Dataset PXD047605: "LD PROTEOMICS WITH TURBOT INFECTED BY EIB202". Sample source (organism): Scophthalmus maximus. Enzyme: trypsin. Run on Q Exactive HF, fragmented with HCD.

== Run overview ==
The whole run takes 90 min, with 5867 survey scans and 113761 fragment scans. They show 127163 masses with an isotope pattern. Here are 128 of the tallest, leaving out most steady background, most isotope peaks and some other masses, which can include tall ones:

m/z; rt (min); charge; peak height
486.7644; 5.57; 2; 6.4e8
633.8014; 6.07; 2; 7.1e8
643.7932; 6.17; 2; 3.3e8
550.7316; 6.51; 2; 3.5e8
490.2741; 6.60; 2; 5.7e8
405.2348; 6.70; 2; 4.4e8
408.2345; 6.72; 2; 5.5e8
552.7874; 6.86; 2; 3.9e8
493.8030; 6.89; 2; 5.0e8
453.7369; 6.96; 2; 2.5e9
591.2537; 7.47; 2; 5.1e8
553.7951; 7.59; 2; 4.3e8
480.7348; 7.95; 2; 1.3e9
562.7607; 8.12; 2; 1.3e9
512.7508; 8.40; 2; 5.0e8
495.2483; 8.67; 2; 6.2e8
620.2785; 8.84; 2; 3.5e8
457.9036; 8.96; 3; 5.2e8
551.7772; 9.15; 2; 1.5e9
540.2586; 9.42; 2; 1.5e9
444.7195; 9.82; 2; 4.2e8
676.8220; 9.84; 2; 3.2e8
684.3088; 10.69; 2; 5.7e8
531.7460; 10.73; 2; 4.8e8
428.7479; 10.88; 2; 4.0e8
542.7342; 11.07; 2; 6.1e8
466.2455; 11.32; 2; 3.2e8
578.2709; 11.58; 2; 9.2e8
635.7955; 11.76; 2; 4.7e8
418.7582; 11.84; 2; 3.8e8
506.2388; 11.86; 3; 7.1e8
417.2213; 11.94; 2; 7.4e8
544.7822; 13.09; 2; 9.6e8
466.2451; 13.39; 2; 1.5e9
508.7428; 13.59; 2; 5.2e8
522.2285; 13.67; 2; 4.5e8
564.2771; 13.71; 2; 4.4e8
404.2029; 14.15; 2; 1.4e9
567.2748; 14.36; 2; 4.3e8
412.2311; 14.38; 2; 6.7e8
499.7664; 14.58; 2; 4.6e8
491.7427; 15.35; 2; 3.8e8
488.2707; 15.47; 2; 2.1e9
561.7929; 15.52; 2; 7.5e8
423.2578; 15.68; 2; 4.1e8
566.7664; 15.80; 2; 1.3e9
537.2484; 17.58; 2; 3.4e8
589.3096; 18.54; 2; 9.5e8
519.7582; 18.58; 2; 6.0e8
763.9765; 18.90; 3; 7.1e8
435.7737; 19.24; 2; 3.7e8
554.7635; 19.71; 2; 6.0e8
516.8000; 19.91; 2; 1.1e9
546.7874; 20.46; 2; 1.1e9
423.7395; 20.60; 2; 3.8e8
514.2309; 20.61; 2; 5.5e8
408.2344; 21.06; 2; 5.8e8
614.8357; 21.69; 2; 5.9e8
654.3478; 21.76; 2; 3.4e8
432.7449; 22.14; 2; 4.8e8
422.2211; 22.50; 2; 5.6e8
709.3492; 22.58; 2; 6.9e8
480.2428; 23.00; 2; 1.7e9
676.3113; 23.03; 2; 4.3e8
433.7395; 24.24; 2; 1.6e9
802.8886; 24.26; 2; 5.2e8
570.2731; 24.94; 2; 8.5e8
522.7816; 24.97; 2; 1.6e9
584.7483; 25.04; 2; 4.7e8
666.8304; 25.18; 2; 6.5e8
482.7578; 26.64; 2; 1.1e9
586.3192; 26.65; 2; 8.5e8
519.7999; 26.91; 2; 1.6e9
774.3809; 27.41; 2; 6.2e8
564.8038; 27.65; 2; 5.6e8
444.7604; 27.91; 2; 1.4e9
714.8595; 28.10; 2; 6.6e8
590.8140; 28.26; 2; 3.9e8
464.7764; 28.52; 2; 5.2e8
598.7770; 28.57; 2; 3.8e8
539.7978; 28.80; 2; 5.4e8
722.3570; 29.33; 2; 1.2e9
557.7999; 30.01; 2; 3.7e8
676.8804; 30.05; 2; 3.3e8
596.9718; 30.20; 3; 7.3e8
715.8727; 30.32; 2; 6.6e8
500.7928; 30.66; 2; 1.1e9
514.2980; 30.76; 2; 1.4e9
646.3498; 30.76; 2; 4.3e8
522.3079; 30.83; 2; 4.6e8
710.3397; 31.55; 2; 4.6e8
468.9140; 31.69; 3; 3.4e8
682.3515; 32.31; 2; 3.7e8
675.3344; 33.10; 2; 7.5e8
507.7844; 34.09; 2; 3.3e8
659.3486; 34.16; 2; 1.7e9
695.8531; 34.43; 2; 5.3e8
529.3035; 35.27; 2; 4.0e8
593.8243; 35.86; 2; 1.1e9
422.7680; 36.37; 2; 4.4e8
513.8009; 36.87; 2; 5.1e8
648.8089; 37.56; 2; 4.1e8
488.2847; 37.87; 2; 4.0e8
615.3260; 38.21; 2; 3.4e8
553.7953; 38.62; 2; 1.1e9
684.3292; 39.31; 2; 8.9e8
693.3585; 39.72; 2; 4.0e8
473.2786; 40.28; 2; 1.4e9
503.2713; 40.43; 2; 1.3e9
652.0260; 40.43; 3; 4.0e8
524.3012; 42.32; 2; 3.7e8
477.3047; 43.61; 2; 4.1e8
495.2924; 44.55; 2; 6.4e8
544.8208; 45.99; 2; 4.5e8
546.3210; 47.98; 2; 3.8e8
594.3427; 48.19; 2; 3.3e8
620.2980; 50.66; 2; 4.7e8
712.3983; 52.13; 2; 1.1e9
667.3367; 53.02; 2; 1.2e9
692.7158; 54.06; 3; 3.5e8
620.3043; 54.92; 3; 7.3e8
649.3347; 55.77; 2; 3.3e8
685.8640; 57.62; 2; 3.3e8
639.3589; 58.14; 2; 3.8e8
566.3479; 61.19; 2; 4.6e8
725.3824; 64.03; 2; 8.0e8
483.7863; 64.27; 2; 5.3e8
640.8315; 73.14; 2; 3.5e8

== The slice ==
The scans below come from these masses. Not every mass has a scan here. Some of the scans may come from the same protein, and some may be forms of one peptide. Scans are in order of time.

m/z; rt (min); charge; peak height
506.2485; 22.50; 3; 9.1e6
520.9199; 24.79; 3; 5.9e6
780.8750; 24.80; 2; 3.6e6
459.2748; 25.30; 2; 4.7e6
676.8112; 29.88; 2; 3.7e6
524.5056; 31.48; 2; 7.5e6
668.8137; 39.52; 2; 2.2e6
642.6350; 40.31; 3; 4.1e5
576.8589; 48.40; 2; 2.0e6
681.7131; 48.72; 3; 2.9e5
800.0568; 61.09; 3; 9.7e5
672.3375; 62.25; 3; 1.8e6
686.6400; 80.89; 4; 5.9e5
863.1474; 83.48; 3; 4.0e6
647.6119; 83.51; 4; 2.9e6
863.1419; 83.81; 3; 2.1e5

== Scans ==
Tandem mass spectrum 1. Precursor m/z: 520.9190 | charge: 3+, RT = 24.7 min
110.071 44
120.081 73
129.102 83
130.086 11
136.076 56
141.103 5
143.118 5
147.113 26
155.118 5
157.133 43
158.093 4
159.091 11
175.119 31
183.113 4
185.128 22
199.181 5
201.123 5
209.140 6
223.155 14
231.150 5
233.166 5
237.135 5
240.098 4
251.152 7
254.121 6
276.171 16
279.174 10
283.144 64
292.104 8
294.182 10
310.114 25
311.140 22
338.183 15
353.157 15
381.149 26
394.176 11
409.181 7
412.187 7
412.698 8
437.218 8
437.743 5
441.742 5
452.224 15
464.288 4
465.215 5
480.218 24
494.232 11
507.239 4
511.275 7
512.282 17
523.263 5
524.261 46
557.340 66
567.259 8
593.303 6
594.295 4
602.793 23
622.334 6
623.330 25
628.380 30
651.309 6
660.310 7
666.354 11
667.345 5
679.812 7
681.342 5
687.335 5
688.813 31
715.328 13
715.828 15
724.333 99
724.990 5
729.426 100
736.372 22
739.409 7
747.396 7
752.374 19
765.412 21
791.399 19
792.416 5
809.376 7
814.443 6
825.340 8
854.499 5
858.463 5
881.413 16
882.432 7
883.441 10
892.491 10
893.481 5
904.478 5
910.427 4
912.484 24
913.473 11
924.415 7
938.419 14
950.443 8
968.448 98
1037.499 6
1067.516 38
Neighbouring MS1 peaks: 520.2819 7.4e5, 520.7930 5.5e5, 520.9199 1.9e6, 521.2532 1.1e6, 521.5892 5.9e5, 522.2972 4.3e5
Fragment assignments: 175.119 (y1), 338.183 (y2), 524.261 (y3), 623.330 (y4), 752.374 (y5), 881.413 (y6), 968.448 (y7), 1067.516 (y8), 602.793 (y9²⁺), 660.310 (y10²⁺), 688.813 (y11²⁺), 724.333 (y12²⁺), 185.128 (b2), 494.232 (b5), 593.303 (b6), 809.376 (b8), 938.419 (b9), 1037.499 (b10), 158.093 (y1-NH3), 507.239 (y3-NH3), 254.121 (y3-NH3²⁺), 950.443 (y7-H2O), 679.812 (y11-H2O²⁺), 715.328 (y12-H2O²⁺), 715.828 (y12-NH3²⁺), 157.133 (a2), 910.427 (a9), 209.140 (int HV-CO), 237.135 (int HV), 310.114 (int GDH), 381.149 (int AGDH), 409.181 (int GDHV), 110.071 (Imm-H), 136.076 (Imm-Y), 159.091 (Imm-W)
Rank 1: IAGDHVSEEVWYR
Assignment confidence: very strong, 99%
Protein: AP-2 complex subunit alpha (LOC118302121, A0A8D3ARE6)
Probable co-eluting peptide: FYTAPTAIR (2+, m/z 520.28): 311.140 (b2), 412.187 (b3), 557.340 (y5), 628.380 (y6), 729.426 (y7), 892.491 (y8)

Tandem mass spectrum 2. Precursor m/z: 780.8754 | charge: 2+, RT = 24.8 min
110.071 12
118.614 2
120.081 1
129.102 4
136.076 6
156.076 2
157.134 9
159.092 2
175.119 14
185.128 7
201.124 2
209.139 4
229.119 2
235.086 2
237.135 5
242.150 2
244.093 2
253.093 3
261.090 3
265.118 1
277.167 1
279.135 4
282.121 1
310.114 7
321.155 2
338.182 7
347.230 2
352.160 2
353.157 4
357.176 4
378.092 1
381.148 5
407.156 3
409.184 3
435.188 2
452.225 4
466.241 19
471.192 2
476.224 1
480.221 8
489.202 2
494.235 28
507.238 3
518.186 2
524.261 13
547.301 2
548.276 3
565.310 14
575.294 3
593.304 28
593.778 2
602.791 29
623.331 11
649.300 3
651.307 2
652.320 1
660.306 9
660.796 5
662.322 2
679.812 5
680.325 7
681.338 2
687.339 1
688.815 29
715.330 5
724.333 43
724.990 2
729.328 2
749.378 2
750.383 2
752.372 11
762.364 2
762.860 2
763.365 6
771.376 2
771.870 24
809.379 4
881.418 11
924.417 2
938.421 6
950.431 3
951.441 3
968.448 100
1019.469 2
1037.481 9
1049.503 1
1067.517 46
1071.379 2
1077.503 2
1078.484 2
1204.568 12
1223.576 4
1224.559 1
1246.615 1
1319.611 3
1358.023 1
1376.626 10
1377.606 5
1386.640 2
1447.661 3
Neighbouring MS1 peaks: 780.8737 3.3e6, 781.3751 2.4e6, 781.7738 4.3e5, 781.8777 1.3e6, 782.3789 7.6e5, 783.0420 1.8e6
Same neutral mass as scan 1, in a different charge state and at about the same time. Recurring here: that scan's y5, y6, y7, y8, y9²⁺, y10²⁺, y11²⁺ and y12²⁺.
Fragment assignments: 175.119 (y1), 338.182 (y2), 524.261 (y3), 623.331 (y4), 752.372 (y5), 881.418 (y6), 968.448 (y7), 1067.517 (y8), 1204.568 (y9), 602.791 (y9²⁺), 1319.611 (y10), 660.306 (y10²⁺), 1376.626 (y11), 688.815 (y11²⁺), 1447.661 (y12), 724.333 (y12²⁺), 185.128 (b2), 242.150 (b3), 357.176 (b4), 494.235 (b5), 593.304 (b6), 809.379 (b8), 938.421 (b9), 1037.481 (b10), 1223.576 (b11), 1386.640 (b12), 321.155 (y2-NH3), 507.238 (y3-NH3), 950.431 (y7-H2O), 1049.503 (y8-H2O), 679.812 (y11-H2O²⁺), 715.330 (y12-H2O²⁺), 476.224 (b5-H2O), 575.294 (b6-H2O), 662.322 (b7-H2O), 157.134 (a2), 466.241 (a5), 565.310 (a6), 771.870 (precursor-H2O²⁺), 201.124 (int EV-CO), 209.139 (int HV-CO), 229.119 (int EV), 237.135 (int HV), 244.093 (int AGD), 253.093 (int DH), 310.114 (int GDH), 352.160 (int DHV), 409.184 (int GDHV), 110.071 (Imm-H), 136.076 (Imm-Y), 159.092 (Imm-W), 951.441 (y7-H2O M+1)
Rank 1: IAGDHVSEEVWYR
Assignment confidence: very strong, 99%
Protein: AP-2 complex subunit alpha (LOC118302121, A0A8D3ARE6)

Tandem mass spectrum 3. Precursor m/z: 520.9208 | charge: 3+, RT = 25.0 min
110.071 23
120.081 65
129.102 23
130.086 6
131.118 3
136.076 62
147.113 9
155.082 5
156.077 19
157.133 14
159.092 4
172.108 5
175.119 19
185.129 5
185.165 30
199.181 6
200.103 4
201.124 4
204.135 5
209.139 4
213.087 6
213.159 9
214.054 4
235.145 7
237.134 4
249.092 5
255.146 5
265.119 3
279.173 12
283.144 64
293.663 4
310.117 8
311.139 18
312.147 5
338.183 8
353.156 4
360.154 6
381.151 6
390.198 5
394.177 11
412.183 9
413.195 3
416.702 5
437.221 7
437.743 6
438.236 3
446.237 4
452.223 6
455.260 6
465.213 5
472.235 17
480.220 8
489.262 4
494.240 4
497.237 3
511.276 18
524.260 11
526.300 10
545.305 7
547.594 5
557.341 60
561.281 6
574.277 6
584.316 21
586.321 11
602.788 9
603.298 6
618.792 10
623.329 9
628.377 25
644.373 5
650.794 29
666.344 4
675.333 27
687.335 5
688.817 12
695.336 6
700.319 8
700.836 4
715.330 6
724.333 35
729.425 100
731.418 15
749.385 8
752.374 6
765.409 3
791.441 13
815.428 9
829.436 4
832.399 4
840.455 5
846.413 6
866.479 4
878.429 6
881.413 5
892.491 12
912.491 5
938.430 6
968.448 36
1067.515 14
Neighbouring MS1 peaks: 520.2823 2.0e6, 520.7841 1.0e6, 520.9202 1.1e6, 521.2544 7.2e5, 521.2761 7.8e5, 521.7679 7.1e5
Same neutral mass as scan 2, in a different charge state and at about the same time. Recurring here: scan 2's y4, y5, y6, y7, y8, y9²⁺, y11²⁺ and y12²⁺.
Fragment assignments: 175.119 (y1), 338.183 (y2), 524.260 (y3), 623.329 (y4), 752.374 (y5), 881.413 (y6), 968.448 (y7), 1067.515 (y8), 602.788 (y9²⁺), 688.817 (y11²⁺), 724.333 (y12²⁺), 185.129 (b2), 494.240 (b5), 938.430 (b9), 715.330 (y12-H2O²⁺), 157.133 (a2), 310.117 (int GDH), 381.151 (int AGDH), 110.071 (Imm-H), 136.076 (Imm-Y), 159.092 (Imm-W)
Rank 1: IAGDHVSEEVWYR
Assignment confidence: very strong, 99%
Protein: AP-2 complex subunit alpha (LOC118302121, A0A8D3ARE6)
Probable co-eluting peptide: LVIDDKEYPVGEGK (3+, m/z 521.28): 147.113 (y1), 204.135 (y2), 213.159 (b2), 390.198 (y4), 586.321 (y6), 749.385 (y7), 878.429 (y8)

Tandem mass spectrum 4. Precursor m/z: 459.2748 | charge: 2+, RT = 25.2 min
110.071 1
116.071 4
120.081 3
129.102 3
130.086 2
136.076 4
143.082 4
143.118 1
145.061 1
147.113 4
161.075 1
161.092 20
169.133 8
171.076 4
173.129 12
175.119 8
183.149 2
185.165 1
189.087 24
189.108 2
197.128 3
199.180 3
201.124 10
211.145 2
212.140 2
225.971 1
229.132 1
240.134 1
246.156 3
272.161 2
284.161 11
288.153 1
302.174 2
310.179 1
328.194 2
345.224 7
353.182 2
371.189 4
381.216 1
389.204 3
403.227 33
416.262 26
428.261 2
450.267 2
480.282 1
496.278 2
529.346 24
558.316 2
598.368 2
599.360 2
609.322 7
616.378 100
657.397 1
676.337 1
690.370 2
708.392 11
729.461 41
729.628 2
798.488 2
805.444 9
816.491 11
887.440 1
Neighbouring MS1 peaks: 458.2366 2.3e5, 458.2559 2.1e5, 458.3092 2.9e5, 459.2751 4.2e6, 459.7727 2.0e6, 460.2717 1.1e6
Fragment assignments: 175.119 (y1), 246.156 (y2), 345.224 (y3), 416.262 (y4), 529.346 (y5), 616.378 (y6), 729.461 (y7), 816.491 (y8), 189.087 (b2), 302.174 (b3), 389.204 (b4), 229.132 (y2-NH3), 328.194 (y3-NH3), 598.368 (y6-H2O), 798.488 (y8-H2O), 171.076 (b2-H2O), 284.161 (b3-H2O), 371.189 (b4-H2O), 161.092 (a2), 450.267 (precursor-H2O²⁺), 173.129 (int SI-CO), 201.124 (int SI), 272.161 (int SLA), 288.153 (int SIS)
Rank 1: TSISLAVAR
Assignment confidence: very strong, 99%
Protein: AP-2 complex subunit alpha (LOC118302121, A0A8D3ARE6)
Probable co-eluting peptide: LPVEVAYK (2+, m/z 459.77): 147.113 (y1), 211.145 (b2), 310.179 (y2), 381.216 (y3), 480.282 (y4), 609.322 (y5), 708.392 (y6), 805.444 (y7)

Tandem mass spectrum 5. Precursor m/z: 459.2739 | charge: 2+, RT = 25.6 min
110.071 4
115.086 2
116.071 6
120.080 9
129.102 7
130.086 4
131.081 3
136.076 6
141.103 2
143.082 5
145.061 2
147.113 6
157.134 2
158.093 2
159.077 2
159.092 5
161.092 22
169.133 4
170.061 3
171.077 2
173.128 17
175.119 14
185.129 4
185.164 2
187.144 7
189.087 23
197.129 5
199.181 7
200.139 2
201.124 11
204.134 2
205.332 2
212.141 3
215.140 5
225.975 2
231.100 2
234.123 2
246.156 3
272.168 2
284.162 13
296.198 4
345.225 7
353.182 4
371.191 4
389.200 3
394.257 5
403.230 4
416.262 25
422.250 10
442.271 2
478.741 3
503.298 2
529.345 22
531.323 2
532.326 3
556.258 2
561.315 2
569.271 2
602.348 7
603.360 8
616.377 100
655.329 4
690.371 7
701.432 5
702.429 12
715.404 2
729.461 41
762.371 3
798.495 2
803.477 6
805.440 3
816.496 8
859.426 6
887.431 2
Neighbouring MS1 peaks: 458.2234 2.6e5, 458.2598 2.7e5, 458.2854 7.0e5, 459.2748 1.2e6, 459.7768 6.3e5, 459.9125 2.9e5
The same precursor as scan 4 and at about the same time. Shared peaks include scan 4's y1, y2, y3, y4, y5, y6, y7 and y8.
Fragment assignments: 175.119 (y1), 246.156 (y2), 345.225 (y3), 416.262 (y4), 529.345 (y5), 616.377 (y6), 729.461 (y7), 816.496 (y8), 189.087 (b2), 389.200 (b4), 158.093 (y1-NH3), 171.077 (b2-H2O), 284.162 (b3-H2O), 371.191 (b4-H2O), 161.092 (a2), 157.134 (int LA-CO), 173.128 (int SI-CO), 185.129 (int LA), 201.124 (int SI)
Rank 1: TSISLAVAR
Assignment confidence: very strong, 99%
Protein: AP-2 complex subunit alpha (LOC118302121, A0A8D3ARE6)

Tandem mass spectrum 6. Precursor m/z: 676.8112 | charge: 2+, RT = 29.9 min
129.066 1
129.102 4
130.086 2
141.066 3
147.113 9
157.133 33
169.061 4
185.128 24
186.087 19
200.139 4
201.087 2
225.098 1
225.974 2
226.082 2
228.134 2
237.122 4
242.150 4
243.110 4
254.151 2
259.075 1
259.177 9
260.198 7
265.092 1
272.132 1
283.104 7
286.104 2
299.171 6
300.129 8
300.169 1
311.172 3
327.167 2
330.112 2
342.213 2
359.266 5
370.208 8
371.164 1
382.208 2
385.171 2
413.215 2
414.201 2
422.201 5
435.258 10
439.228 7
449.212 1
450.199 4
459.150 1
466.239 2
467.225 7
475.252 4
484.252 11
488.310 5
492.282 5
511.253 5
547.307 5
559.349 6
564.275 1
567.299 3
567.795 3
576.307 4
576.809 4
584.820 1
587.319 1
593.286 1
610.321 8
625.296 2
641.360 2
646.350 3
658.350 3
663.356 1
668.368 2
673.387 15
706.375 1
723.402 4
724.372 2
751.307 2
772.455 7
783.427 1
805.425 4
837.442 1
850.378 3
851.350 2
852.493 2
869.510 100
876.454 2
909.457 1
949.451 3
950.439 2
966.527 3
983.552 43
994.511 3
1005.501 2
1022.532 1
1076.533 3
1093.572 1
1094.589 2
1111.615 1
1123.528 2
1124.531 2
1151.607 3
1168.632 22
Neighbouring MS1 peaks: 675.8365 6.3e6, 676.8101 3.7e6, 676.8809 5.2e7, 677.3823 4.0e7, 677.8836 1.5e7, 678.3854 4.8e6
Fragment assignments: 587.319 (y5), 658.350 (y6), 805.425 (y7), 876.454 (y8), 1005.501 (y9), 1076.533 (y10), 259.075 (b2-H2O), 330.112 (b3-H2O), 459.150 (b4-H2O)
Rank 1: EM(+15.99)AEAFASDIPR
Assignment confidence: strong, 90%
Protein: AP-2 complex subunit alpha (LOC118302121, A0A8D3ARE6)
Probable co-eluting peptide: ALGQNPVNAEVLK (2+, m/z 676.88): 147.113 (y1), 185.128 (b2), 242.150 (b3), 260.198 (y2), 359.266 (y3), 370.208 (b4), 484.252 (b5), 488.310 (y4), 673.387 (y6), 772.455 (y7), 869.510 (y8), 983.552 (y9), 1111.615 (y10), 1168.632 (y11)

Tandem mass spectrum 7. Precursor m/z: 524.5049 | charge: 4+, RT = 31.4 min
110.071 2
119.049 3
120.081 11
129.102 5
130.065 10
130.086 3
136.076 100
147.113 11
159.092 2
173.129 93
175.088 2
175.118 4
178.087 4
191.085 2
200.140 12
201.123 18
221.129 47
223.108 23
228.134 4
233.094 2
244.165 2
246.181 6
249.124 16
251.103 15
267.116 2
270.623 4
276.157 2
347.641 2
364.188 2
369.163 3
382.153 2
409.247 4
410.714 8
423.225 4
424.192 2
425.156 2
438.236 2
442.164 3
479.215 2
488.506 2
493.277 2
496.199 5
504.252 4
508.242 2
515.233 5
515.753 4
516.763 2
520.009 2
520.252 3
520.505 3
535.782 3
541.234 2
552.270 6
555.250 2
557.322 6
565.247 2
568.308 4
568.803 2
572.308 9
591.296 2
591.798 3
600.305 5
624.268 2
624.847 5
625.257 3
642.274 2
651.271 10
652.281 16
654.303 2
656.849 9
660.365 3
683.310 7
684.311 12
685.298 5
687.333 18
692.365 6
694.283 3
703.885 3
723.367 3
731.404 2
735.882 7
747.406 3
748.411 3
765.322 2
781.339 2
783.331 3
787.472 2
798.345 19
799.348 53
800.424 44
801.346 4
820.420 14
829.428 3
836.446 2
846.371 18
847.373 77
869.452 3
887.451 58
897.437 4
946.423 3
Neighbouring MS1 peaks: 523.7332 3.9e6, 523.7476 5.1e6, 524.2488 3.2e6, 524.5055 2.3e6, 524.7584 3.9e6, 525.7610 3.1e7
Fragment assignments: 147.113 (y1), 276.157 (y2), 423.225 (y3), 552.270 (y4), 520.252 (y8²⁺), 820.420 (y13²⁺), 799.348 (b7), 129.102 (y1-H2O), 130.086 (y1-NH3), 897.437 (y15-NH3²⁺), 781.339 (b7-H2O), 520.009 (precursor-H2O⁴⁺), 110.071 (Imm-H), 120.081 (Imm-F)
Rank 1: HM(+15.99)NGTELTRMKEVEFEK
Assignment confidence: very weak, 25%
Protein: 55 kDa erythrocyte membrane protein (mpp1, A0A8D3C549), if the peptide is right

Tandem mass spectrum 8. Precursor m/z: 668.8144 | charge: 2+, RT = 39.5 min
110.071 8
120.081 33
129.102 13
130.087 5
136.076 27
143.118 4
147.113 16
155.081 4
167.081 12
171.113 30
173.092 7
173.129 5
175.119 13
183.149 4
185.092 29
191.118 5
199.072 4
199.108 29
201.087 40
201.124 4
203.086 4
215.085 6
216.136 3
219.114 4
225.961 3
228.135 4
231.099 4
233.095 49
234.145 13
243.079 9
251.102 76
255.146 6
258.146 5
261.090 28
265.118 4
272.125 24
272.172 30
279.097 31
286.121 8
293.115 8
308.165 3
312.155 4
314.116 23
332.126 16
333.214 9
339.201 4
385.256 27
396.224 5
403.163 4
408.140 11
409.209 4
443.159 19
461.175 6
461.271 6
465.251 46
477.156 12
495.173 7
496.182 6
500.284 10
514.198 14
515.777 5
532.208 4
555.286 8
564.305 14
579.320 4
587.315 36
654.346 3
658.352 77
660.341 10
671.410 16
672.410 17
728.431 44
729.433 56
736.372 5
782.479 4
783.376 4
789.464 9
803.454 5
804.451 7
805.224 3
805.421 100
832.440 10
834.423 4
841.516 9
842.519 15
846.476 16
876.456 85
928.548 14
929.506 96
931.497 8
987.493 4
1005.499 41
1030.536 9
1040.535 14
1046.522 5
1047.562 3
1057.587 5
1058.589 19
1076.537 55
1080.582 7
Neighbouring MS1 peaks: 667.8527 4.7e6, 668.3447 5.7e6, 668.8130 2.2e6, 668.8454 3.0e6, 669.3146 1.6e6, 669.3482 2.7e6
Compared with scan 6, this peptide measures about 15.99 Da lighter. Shared peaks include that scan's y5, y6, y7, y8, y9 and y10.
Fragment assignments: 175.119 (y1), 272.172 (y2), 385.256 (y3), 500.284 (y4), 587.315 (y5), 658.352 (y6), 805.421 (y7), 876.456 (y8), 1005.499 (y9), 1076.537 (y10), 261.090 (b2), 332.126 (b3), 461.175 (b4), 532.208 (b5), 255.146 (y2-NH3), 987.493 (y9-H2O), 243.079 (b2-H2O), 314.116 (b3-H2O), 443.159 (b4-H2O), 514.198 (b5-H2O), 233.095 (a2), 173.092 (int AE-CO), 191.118 (int AF-CO), 201.087 (int AE), 203.086 (int MA), 219.114 (int AF), 272.125 (int AEA), 403.163 (int MAEA), 120.081 (Imm-F)
Rank 1: EMAEAFASDIPR
Assignment confidence: very strong, 99%
Protein: AP-2 complex subunit alpha (LOC118302121, A0A8D3ARE6)
Probable co-eluting peptide: DYESLGPLQVSK (2+, m/z 668.34): 147.113 (y1), 234.145 (y2), 279.097 (b2), 333.214 (y3), 408.140 (b3), 461.271 (y4), 495.173 (b4), 671.410 (y6), 728.431 (y7), 841.516 (y8), 928.548 (y9), 1057.587 (y10)

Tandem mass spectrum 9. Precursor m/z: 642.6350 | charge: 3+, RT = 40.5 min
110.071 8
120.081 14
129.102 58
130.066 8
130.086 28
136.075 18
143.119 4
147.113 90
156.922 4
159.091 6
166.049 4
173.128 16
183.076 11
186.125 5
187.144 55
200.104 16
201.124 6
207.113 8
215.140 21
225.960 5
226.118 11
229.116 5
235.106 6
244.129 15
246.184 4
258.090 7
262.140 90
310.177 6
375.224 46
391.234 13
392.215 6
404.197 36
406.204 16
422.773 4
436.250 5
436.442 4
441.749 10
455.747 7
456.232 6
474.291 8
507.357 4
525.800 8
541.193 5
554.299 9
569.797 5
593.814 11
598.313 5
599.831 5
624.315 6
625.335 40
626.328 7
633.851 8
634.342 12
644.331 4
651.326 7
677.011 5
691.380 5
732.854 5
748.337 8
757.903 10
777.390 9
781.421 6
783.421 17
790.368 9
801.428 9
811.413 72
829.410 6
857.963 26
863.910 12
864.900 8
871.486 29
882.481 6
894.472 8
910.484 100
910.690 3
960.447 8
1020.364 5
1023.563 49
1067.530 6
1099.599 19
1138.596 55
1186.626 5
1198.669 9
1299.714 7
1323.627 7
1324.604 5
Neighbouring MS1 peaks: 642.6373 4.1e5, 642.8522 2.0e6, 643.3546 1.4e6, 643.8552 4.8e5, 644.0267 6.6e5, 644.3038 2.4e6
Fragment assignments: 147.113 (y1), 404.197 (y3), 1186.626 (y10), 593.814 (y10²⁺), 651.326 (y11²⁺), 732.854 (y12²⁺), 790.368 (y13²⁺), 863.910 (y14²⁺), 200.104 (b2), 129.102 (y1-H2O), 130.086 (y1-NH3), 183.076 (b2-NH3), 120.081 (Imm-F), 136.075 (Imm-Y)
Rank 1: AQFDYDPTKDDLIPC(+57.02)K
Assignment confidence: strong, 90%
Protein: 55 kDa erythrocyte membrane protein (mpp1, A0A8D3C549)

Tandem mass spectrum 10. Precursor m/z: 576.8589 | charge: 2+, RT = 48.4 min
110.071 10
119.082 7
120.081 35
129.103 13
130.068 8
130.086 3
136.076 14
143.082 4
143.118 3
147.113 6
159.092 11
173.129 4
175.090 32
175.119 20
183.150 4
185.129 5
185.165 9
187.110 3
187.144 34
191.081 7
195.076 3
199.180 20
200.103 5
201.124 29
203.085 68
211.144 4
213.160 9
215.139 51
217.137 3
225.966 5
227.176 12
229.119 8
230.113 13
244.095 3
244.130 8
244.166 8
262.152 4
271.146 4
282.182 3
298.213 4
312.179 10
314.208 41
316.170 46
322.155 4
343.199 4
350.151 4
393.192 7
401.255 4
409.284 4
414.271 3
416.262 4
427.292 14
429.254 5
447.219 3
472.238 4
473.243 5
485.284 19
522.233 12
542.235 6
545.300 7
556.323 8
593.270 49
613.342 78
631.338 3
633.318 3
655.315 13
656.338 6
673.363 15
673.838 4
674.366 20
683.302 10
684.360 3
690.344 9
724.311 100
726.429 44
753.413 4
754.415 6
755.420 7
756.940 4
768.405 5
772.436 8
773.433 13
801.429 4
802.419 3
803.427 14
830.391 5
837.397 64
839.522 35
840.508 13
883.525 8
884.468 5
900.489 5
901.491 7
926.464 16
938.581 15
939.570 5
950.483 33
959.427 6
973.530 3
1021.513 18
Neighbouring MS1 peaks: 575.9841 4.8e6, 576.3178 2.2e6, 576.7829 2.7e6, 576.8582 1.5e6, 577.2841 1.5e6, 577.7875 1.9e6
Fragment assignments: 175.119 (y1), 485.284 (y5), 556.323 (y6), 613.342 (y7), 726.429 (y8), 938.581 (y10), 215.139 (b2), 314.208 (b3), 427.292 (b4), 409.284 (b4-H2O), 187.144 (a2)
Rank 1: TLVLIGAPGVGR
Assignment confidence: very strong, 99%
Protein: 55 kDa erythrocyte membrane protein (mpp1, A0A8D3C549)
Probable co-eluting peptide: MALLMAEMSR (2+, m/z 576.78): 203.085 (b2), 262.152 (y2), 316.170 (b3), 393.192 (y3), 429.254 (b4), 522.233 (y4), 593.270 (y5), 724.311 (y6), 837.397 (y7), 950.483 (y8), 1021.513 (y9)

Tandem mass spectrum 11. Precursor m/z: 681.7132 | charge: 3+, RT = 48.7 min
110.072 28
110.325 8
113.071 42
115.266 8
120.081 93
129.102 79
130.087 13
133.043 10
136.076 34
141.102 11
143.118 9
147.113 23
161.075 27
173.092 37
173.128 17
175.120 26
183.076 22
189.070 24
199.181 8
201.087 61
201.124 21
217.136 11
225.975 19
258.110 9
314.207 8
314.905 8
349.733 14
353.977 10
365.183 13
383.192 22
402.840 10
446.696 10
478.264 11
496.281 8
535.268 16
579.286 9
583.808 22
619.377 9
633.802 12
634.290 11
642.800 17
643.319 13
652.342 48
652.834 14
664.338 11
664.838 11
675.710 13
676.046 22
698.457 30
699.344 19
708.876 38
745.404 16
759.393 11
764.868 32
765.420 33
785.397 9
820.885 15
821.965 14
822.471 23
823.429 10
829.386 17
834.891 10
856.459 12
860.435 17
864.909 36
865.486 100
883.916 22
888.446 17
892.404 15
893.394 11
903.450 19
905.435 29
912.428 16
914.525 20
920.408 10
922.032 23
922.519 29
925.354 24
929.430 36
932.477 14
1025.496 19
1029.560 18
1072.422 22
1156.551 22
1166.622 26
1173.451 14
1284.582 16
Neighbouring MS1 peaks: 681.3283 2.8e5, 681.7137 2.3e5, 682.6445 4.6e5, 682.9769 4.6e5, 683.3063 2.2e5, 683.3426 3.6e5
Fragment assignments: 175.120 (y1), 698.457 (y6), 349.733 (y6²⁺), 914.525 (y8), 1029.560 (y9), 1166.622 (y10), 583.808 (y10²⁺), 652.342 (y11²⁺), 708.876 (y12²⁺), 765.420 (y13²⁺), 821.965 (y14²⁺), 865.486 (y15²⁺), 922.032 (y16²⁺), 201.087 (b2), 183.076 (b2-H2O), 383.192 (b4-H2O), 496.281 (b5-H2O), 664.338 (b12-H2O²⁺), 173.092 (a2), 675.710 (precursor-H2O³⁺), 676.046 (precursor-NH3³⁺), 314.207 (int ISL), 110.072 (Imm-H), 664.838 (b12-H2O²⁺ M+1), 822.471 (y14²⁺ M+1)
Rank 1: EAISLIIHHDSEPTLLVR
Assignment confidence: very strong, 99%
Protein: AP-2 complex subunit alpha (LOC118302121, A0A8D3ARE6)

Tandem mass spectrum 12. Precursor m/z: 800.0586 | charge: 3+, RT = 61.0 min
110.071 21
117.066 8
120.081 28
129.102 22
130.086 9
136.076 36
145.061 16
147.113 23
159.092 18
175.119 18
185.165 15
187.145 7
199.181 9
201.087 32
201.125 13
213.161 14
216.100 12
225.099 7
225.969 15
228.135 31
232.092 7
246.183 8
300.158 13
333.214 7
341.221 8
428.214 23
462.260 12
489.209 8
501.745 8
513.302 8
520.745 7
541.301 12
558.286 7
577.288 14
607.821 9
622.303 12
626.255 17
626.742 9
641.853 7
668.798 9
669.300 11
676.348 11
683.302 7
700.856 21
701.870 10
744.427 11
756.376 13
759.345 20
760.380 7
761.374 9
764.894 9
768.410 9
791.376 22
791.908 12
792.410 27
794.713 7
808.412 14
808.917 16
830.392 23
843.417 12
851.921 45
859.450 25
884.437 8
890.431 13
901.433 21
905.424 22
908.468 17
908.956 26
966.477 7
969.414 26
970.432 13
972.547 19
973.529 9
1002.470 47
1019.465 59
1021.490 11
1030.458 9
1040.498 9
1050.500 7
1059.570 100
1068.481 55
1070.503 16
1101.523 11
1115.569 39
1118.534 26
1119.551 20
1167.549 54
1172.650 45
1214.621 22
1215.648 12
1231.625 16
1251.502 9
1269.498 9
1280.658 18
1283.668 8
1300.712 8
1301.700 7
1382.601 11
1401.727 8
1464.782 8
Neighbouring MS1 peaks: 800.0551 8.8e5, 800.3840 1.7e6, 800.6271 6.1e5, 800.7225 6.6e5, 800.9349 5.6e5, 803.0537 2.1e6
Fragment assignments: 147.113 (y1), 246.183 (y2), 333.214 (y3), 462.260 (y4), 577.288 (y5), 676.348 (y6), 791.376 (y7), 905.424 (y8), 1019.465 (y9), 1118.534 (y10), 1231.625 (y11), 969.414 (b8), 1068.481 (b9), 1167.549 (b10), 129.102 (y1-H2O), 130.086 (y1-NH3), 110.071 (Imm-H), 120.081 (Imm-F), 136.076 (Imm-Y)
Rank 1: TTYGHFFDVVLVNNDVDESVK
Assignment confidence: very strong, 99%
Protein: 55 kDa erythrocyte membrane protein (mpp1, A0A8D3C549)
Probable co-eluting peptide: AEVQISIDANEAIVK (2+, m/z 800.44): 201.087 (b2), 300.158 (b3), 428.214 (b4), 541.301 (b5), 744.427 (y7), 859.450 (y8), 1059.570 (y10), 1172.650 (y11), 1300.712 (y12)

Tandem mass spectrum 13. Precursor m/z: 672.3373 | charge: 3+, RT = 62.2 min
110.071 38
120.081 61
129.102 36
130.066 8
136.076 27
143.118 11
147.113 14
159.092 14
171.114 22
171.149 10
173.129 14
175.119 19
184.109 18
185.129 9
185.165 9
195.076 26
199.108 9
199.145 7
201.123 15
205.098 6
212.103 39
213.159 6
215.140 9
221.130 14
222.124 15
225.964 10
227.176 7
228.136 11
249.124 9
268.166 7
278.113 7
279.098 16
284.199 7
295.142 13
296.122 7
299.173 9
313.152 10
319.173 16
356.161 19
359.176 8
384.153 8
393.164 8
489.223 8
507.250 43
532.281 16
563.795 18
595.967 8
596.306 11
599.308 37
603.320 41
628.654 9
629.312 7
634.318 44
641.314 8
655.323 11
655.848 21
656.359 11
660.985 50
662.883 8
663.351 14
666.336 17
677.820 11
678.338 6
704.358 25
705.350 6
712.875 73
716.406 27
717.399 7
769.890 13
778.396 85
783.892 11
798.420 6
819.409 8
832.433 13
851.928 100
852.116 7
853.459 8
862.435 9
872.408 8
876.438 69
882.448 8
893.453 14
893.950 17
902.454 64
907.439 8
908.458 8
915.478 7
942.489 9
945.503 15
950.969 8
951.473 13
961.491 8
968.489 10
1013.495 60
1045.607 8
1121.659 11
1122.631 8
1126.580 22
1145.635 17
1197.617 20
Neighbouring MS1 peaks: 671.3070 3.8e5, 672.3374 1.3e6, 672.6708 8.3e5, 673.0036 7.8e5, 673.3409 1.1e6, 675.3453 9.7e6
Fragment assignments: 175.119 (y1), 319.173 (y3), 532.281 (y5), 603.320 (y6), 716.406 (y7), 876.438 (y8), 1013.495 (y9), 507.250 (y9²⁺), 1126.580 (y10), 563.795 (y10²⁺), 1197.617 (y11), 599.308 (y11²⁺), 655.848 (y12²⁺), 712.875 (y13²⁺), 778.396 (y14²⁺), 851.928 (y15²⁺), 902.454 (y16²⁺), 950.969 (y17²⁺), 634.318 (y17³⁺), 212.103 (b2), 313.152 (b3), 704.358 (y13-NH3²⁺), 769.890 (y14-NH3²⁺), 893.453 (y16-H2O²⁺), 893.950 (y16-NH3²⁺), 195.076 (b2-NH3), 295.142 (b3-H2O), 296.122 (b3-NH3), 872.408 (b8-NH3), 184.109 (a2), 666.336 (precursor-H2O³⁺), 171.114 (int PT-CO), 185.129 (int LA), 199.108 (int PT), 221.130 (int TF-CO), 228.136 (int NL), 249.124 (int TF), 299.173 (int NLA), 359.176 (int MNL), 110.071 (Imm-H), 120.081 (Imm-F), 951.473 (y17²⁺ M+1)
Rank 1: NPTFMNLALHC(+57.02)IANVGSR
Assignment confidence: very strong, 99%
Protein: AP-2 complex subunit alpha (LOC118302121, A0A8D3ARE6)

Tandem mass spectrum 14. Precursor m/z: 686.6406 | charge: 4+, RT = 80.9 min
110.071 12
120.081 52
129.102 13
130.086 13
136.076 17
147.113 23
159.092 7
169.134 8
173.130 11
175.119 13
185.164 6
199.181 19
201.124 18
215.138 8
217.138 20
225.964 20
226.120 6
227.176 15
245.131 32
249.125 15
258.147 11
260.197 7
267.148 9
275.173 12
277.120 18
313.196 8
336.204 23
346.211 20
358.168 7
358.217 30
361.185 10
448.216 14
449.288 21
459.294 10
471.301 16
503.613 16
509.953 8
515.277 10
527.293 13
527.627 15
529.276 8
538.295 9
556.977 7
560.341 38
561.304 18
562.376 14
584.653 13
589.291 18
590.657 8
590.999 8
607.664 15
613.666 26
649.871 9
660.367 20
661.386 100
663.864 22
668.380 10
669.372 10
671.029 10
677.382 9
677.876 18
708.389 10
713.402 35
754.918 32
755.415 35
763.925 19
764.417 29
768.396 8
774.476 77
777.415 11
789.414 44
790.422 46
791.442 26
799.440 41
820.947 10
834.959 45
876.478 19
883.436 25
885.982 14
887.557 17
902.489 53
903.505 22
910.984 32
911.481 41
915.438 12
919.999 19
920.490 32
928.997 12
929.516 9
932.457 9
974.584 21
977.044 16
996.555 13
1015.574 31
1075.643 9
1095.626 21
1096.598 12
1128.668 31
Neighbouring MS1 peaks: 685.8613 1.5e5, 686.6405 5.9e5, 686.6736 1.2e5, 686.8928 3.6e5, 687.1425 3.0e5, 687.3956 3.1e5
Fragment assignments: 147.113 (y1), 275.173 (y2), 346.211 (y3), 459.294 (y4), 560.341 (y5), 661.386 (y6), 774.476 (y7), 887.557 (y8), 974.584 (y9), 1075.643 (y10), 977.044 (y19²⁺), 336.204 (b3), 449.288 (b4), 562.376 (b5), 791.442 (b7), 920.490 (b8), 529.276 (b9²⁺), 663.864 (b12²⁺), 713.402 (b13²⁺), 763.925 (b14²⁺), 799.440 (b15²⁺), 834.959 (b16²⁺), 556.977 (b16³⁺), 590.657 (b17³⁺), 928.997 (b18²⁺), 129.102 (y1-H2O), 130.086 (y1-NH3), 258.147 (y2-NH3), 1128.668 (y11-H2O), 902.489 (b8-H2O), 754.918 (b14-H2O²⁺), 755.415 (b14-NH3²⁺), 876.478 (b17-H2O²⁺), 919.999 (b18-H2O²⁺), 173.130 (int VT-CO), 199.181 (int LL-CO), 201.124 (int VT), 215.138 (int IT), 227.176 (int LL), 110.071 (Imm-H)
Rank 1: VVHLLNDQ(+0.98)HLGVVTAATSLITTLAQK
Assignment confidence: weak, 60%
Other contenders: VVHLLN(+0.98)DQHLGVVTAATSLITTLAQK, weak, 40%
Too few site-determining ions to place the modification firmly.
Protein: AP-2 complex subunit alpha (LOC118302121, A0A8D3ARE6)

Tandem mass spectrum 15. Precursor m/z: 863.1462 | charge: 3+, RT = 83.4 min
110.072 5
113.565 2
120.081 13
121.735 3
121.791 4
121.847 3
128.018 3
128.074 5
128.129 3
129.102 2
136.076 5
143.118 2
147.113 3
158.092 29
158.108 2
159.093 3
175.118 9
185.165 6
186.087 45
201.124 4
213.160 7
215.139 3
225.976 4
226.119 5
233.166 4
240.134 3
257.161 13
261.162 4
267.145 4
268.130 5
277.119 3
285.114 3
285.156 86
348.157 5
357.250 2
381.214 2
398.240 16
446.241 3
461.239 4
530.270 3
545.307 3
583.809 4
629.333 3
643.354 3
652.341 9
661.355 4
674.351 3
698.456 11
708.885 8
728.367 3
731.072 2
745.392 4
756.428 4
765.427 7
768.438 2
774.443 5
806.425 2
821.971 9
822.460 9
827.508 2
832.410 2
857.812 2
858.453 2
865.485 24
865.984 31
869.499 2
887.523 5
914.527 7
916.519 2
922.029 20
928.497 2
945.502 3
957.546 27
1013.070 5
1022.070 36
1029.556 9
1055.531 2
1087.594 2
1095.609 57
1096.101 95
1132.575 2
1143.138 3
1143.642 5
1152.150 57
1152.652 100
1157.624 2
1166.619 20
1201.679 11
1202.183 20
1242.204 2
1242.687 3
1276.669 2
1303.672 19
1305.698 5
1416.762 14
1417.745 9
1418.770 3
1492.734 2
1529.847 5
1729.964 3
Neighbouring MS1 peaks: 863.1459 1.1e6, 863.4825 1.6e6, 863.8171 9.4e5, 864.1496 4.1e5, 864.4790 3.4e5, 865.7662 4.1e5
Compared with scan 11, this peptide measures about 544.30 Da heavier. Shared peaks include that scan's y10, y10²⁺, y11²⁺, y12²⁺, y13²⁺, y14²⁺, y15²⁺ and y16²⁺. Shifted by that mass: scan 11's b2 to 745.392 (b7 here).
Fragment assignments: 175.118 (y1), 698.456 (y6), 827.508 (y7), 914.527 (y8), 1029.556 (y9), 1166.619 (y10), 583.809 (y10²⁺), 1303.672 (y11), 652.341 (y11²⁺), 1416.762 (y12), 708.885 (y12²⁺), 1529.847 (y13), 765.427 (y13²⁺), 821.971 (y14²⁺), 1729.964 (y15), 865.485 (y15²⁺), 922.029 (y16²⁺), 957.546 (y17²⁺), 1022.070 (y18²⁺), 1095.609 (y19²⁺), 1152.150 (y20²⁺), 1201.679 (y21²⁺), 186.087 (b2), 285.156 (b3), 398.240 (b4), 545.307 (b5), 674.351 (b6), 745.392 (b7), 945.502 (b9), 1157.624 (b21²⁺), 756.428 (y13-H2O²⁺), 1013.070 (y18-H2O²⁺), 1143.138 (y20-H2O²⁺), 1143.642 (y20-NH3²⁺), 267.145 (b3-H2O), 268.130 (b3-NH3), 381.214 (b4-NH3), 728.367 (b7-NH3), 158.092 (a2), 257.161 (a3), 185.165 (int VL-CO), 201.124 (int IS), 213.160 (int VL), 215.139 (int TL), 233.166 (int LF-CO), 261.162 (int LF), 277.119 (int FE), 348.157 (int FEA), 461.239 (int LFEA), 110.072 (Imm-H), 120.081 (Imm-F), 865.984 (y15²⁺ M+1), 1096.101 (y19²⁺ M+1), 1152.652 (y20²⁺ M+1), 1202.183 (y21²⁺ M+1)
Rank 1: NAVLFEAISLIIHHDSEPTLLVR
Assignment confidence: very strong, 99%
Protein: AP-2 complex subunit alpha (LOC118302121, A0A8D3ARE6)

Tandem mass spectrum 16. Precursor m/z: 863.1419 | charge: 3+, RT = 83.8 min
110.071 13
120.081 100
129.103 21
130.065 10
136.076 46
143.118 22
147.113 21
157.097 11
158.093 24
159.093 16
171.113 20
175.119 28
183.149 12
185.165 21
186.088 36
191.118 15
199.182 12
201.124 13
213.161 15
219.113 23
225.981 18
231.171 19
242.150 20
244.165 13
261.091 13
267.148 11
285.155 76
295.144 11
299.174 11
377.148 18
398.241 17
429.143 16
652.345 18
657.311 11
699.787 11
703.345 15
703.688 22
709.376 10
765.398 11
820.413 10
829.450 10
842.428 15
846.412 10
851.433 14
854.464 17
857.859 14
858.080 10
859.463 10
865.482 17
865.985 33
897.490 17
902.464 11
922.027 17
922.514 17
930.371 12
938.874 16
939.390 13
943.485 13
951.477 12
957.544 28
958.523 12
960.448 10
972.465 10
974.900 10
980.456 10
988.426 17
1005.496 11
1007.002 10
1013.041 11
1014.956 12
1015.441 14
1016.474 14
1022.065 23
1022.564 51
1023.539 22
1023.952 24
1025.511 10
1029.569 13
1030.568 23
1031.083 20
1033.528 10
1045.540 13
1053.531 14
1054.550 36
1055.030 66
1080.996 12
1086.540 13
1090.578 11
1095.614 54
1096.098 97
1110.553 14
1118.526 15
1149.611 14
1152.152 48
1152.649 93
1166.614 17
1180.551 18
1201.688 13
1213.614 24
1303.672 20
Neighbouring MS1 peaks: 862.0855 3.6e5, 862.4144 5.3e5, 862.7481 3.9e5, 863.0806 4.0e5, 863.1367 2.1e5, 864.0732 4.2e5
The same precursor as scan 15 and at about the same time. Recurring here: scan 15's y11²⁺, y15²⁺, y16²⁺, y17²⁺, y18²⁺, y19²⁺, y20²⁺ and y21²⁺.
Fragment assignments: 175.119 (y1), 1029.569 (y9), 1166.614 (y10), 1303.672 (y11), 652.345 (y11²⁺), 865.482 (y15²⁺), 922.027 (y16²⁺), 957.544 (y17²⁺), 1022.065 (y18²⁺), 1095.614 (y19²⁺), 1152.152 (y20²⁺), 1201.688 (y21²⁺), 186.088 (b2), 285.155 (b3), 398.241 (b4), 897.490 (y8-NH3), 1149.611 (y10-NH3), 1013.041 (y18-H2O²⁺), 267.148 (b3-H2O), 657.311 (b6-NH3), 158.093 (a2), 110.071 (Imm-H), 120.081 (Imm-F), 865.985 (y15²⁺ M+1), 1022.564 (y18²⁺ M+1), 1152.649 (y20²⁺ M+1)
Rank 1: NAVLFEAISLIIHHDSEPTLLVR
Assignment confidence: strong, 90%
Protein: AP-2 complex subunit alpha (LOC118302121, A0A8D3ARE6)

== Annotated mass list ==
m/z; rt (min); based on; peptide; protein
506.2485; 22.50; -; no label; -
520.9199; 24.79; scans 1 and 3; IAGDHVSEEVWYR; AP-2 complex subunit alpha (A0A8D3ARE6)
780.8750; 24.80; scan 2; IAGDHVSEEVWYR; AP-2 complex subunit alpha (A0A8D3ARE6)
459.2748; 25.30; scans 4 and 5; TSISLAVAR; AP-2 complex subunit alpha (A0A8D3ARE6)
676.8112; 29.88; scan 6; EM(+15.99)AEAFASDIPR; AP-2 complex subunit alpha (A0A8D3ARE6)
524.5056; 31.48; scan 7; HM(+15.99)NGTELTRMKEVEFEK (only a guess); mpp1, if the peptide is right
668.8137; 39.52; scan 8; EMAEAFASDIPR; AP-2 complex subunit alpha (A0A8D3ARE6)
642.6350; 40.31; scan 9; AQFDYDPTKDDLIPC(+57.02)K; mpp1
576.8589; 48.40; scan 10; TLVLIGAPGVGR; mpp1
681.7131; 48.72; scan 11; EAISLIIHHDSEPTLLVR; AP-2 complex subunit alpha (A0A8D3ARE6)
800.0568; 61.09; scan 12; TTYGHFFDVVLVNNDVDESVK; mpp1
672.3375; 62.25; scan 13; NPTFMNLALHC(+57.02)IANVGSR; AP-2 complex subunit alpha (A0A8D3ARE6)
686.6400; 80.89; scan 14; VVHLLNDQ(+0.98)HLGVVTAATSLITTLAQK (site uncertain); AP-2 complex subunit alpha (A0A8D3ARE6)
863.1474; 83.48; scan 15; NAVLFEAISLIIHHDSEPTLLVR; AP-2 complex subunit alpha (A0A8D3ARE6)
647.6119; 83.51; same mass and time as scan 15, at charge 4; NAVLFEAISLIIHHDSEPTLLVR; AP-2 complex subunit alpha (A0A8D3ARE6)
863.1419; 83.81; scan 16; NAVLFEAISLIIHHDSEPTLLVR; AP-2 complex subunit alpha (A0A8D3ARE6)

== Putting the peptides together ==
- Scans 1, 2, 3, 4, 5, 6, 8, 11, 13, 14, 15 and 16: 7 peptides of AP-2 complex subunit alpha (LOC118302121, A0A8D3ARE6). These scans cover residues 124-153, 192-217, 224-232, 307-329 and 452-464 of its 957 residues.
- Scans 9, 10 and 12: 3 peptides of 55 kDa erythrocyte membrane protein (mpp1, A0A8D3C549). These scans cover residues 221-236, 339-350 and 479-499 of its 521 residues. Scan 7 may belong here too.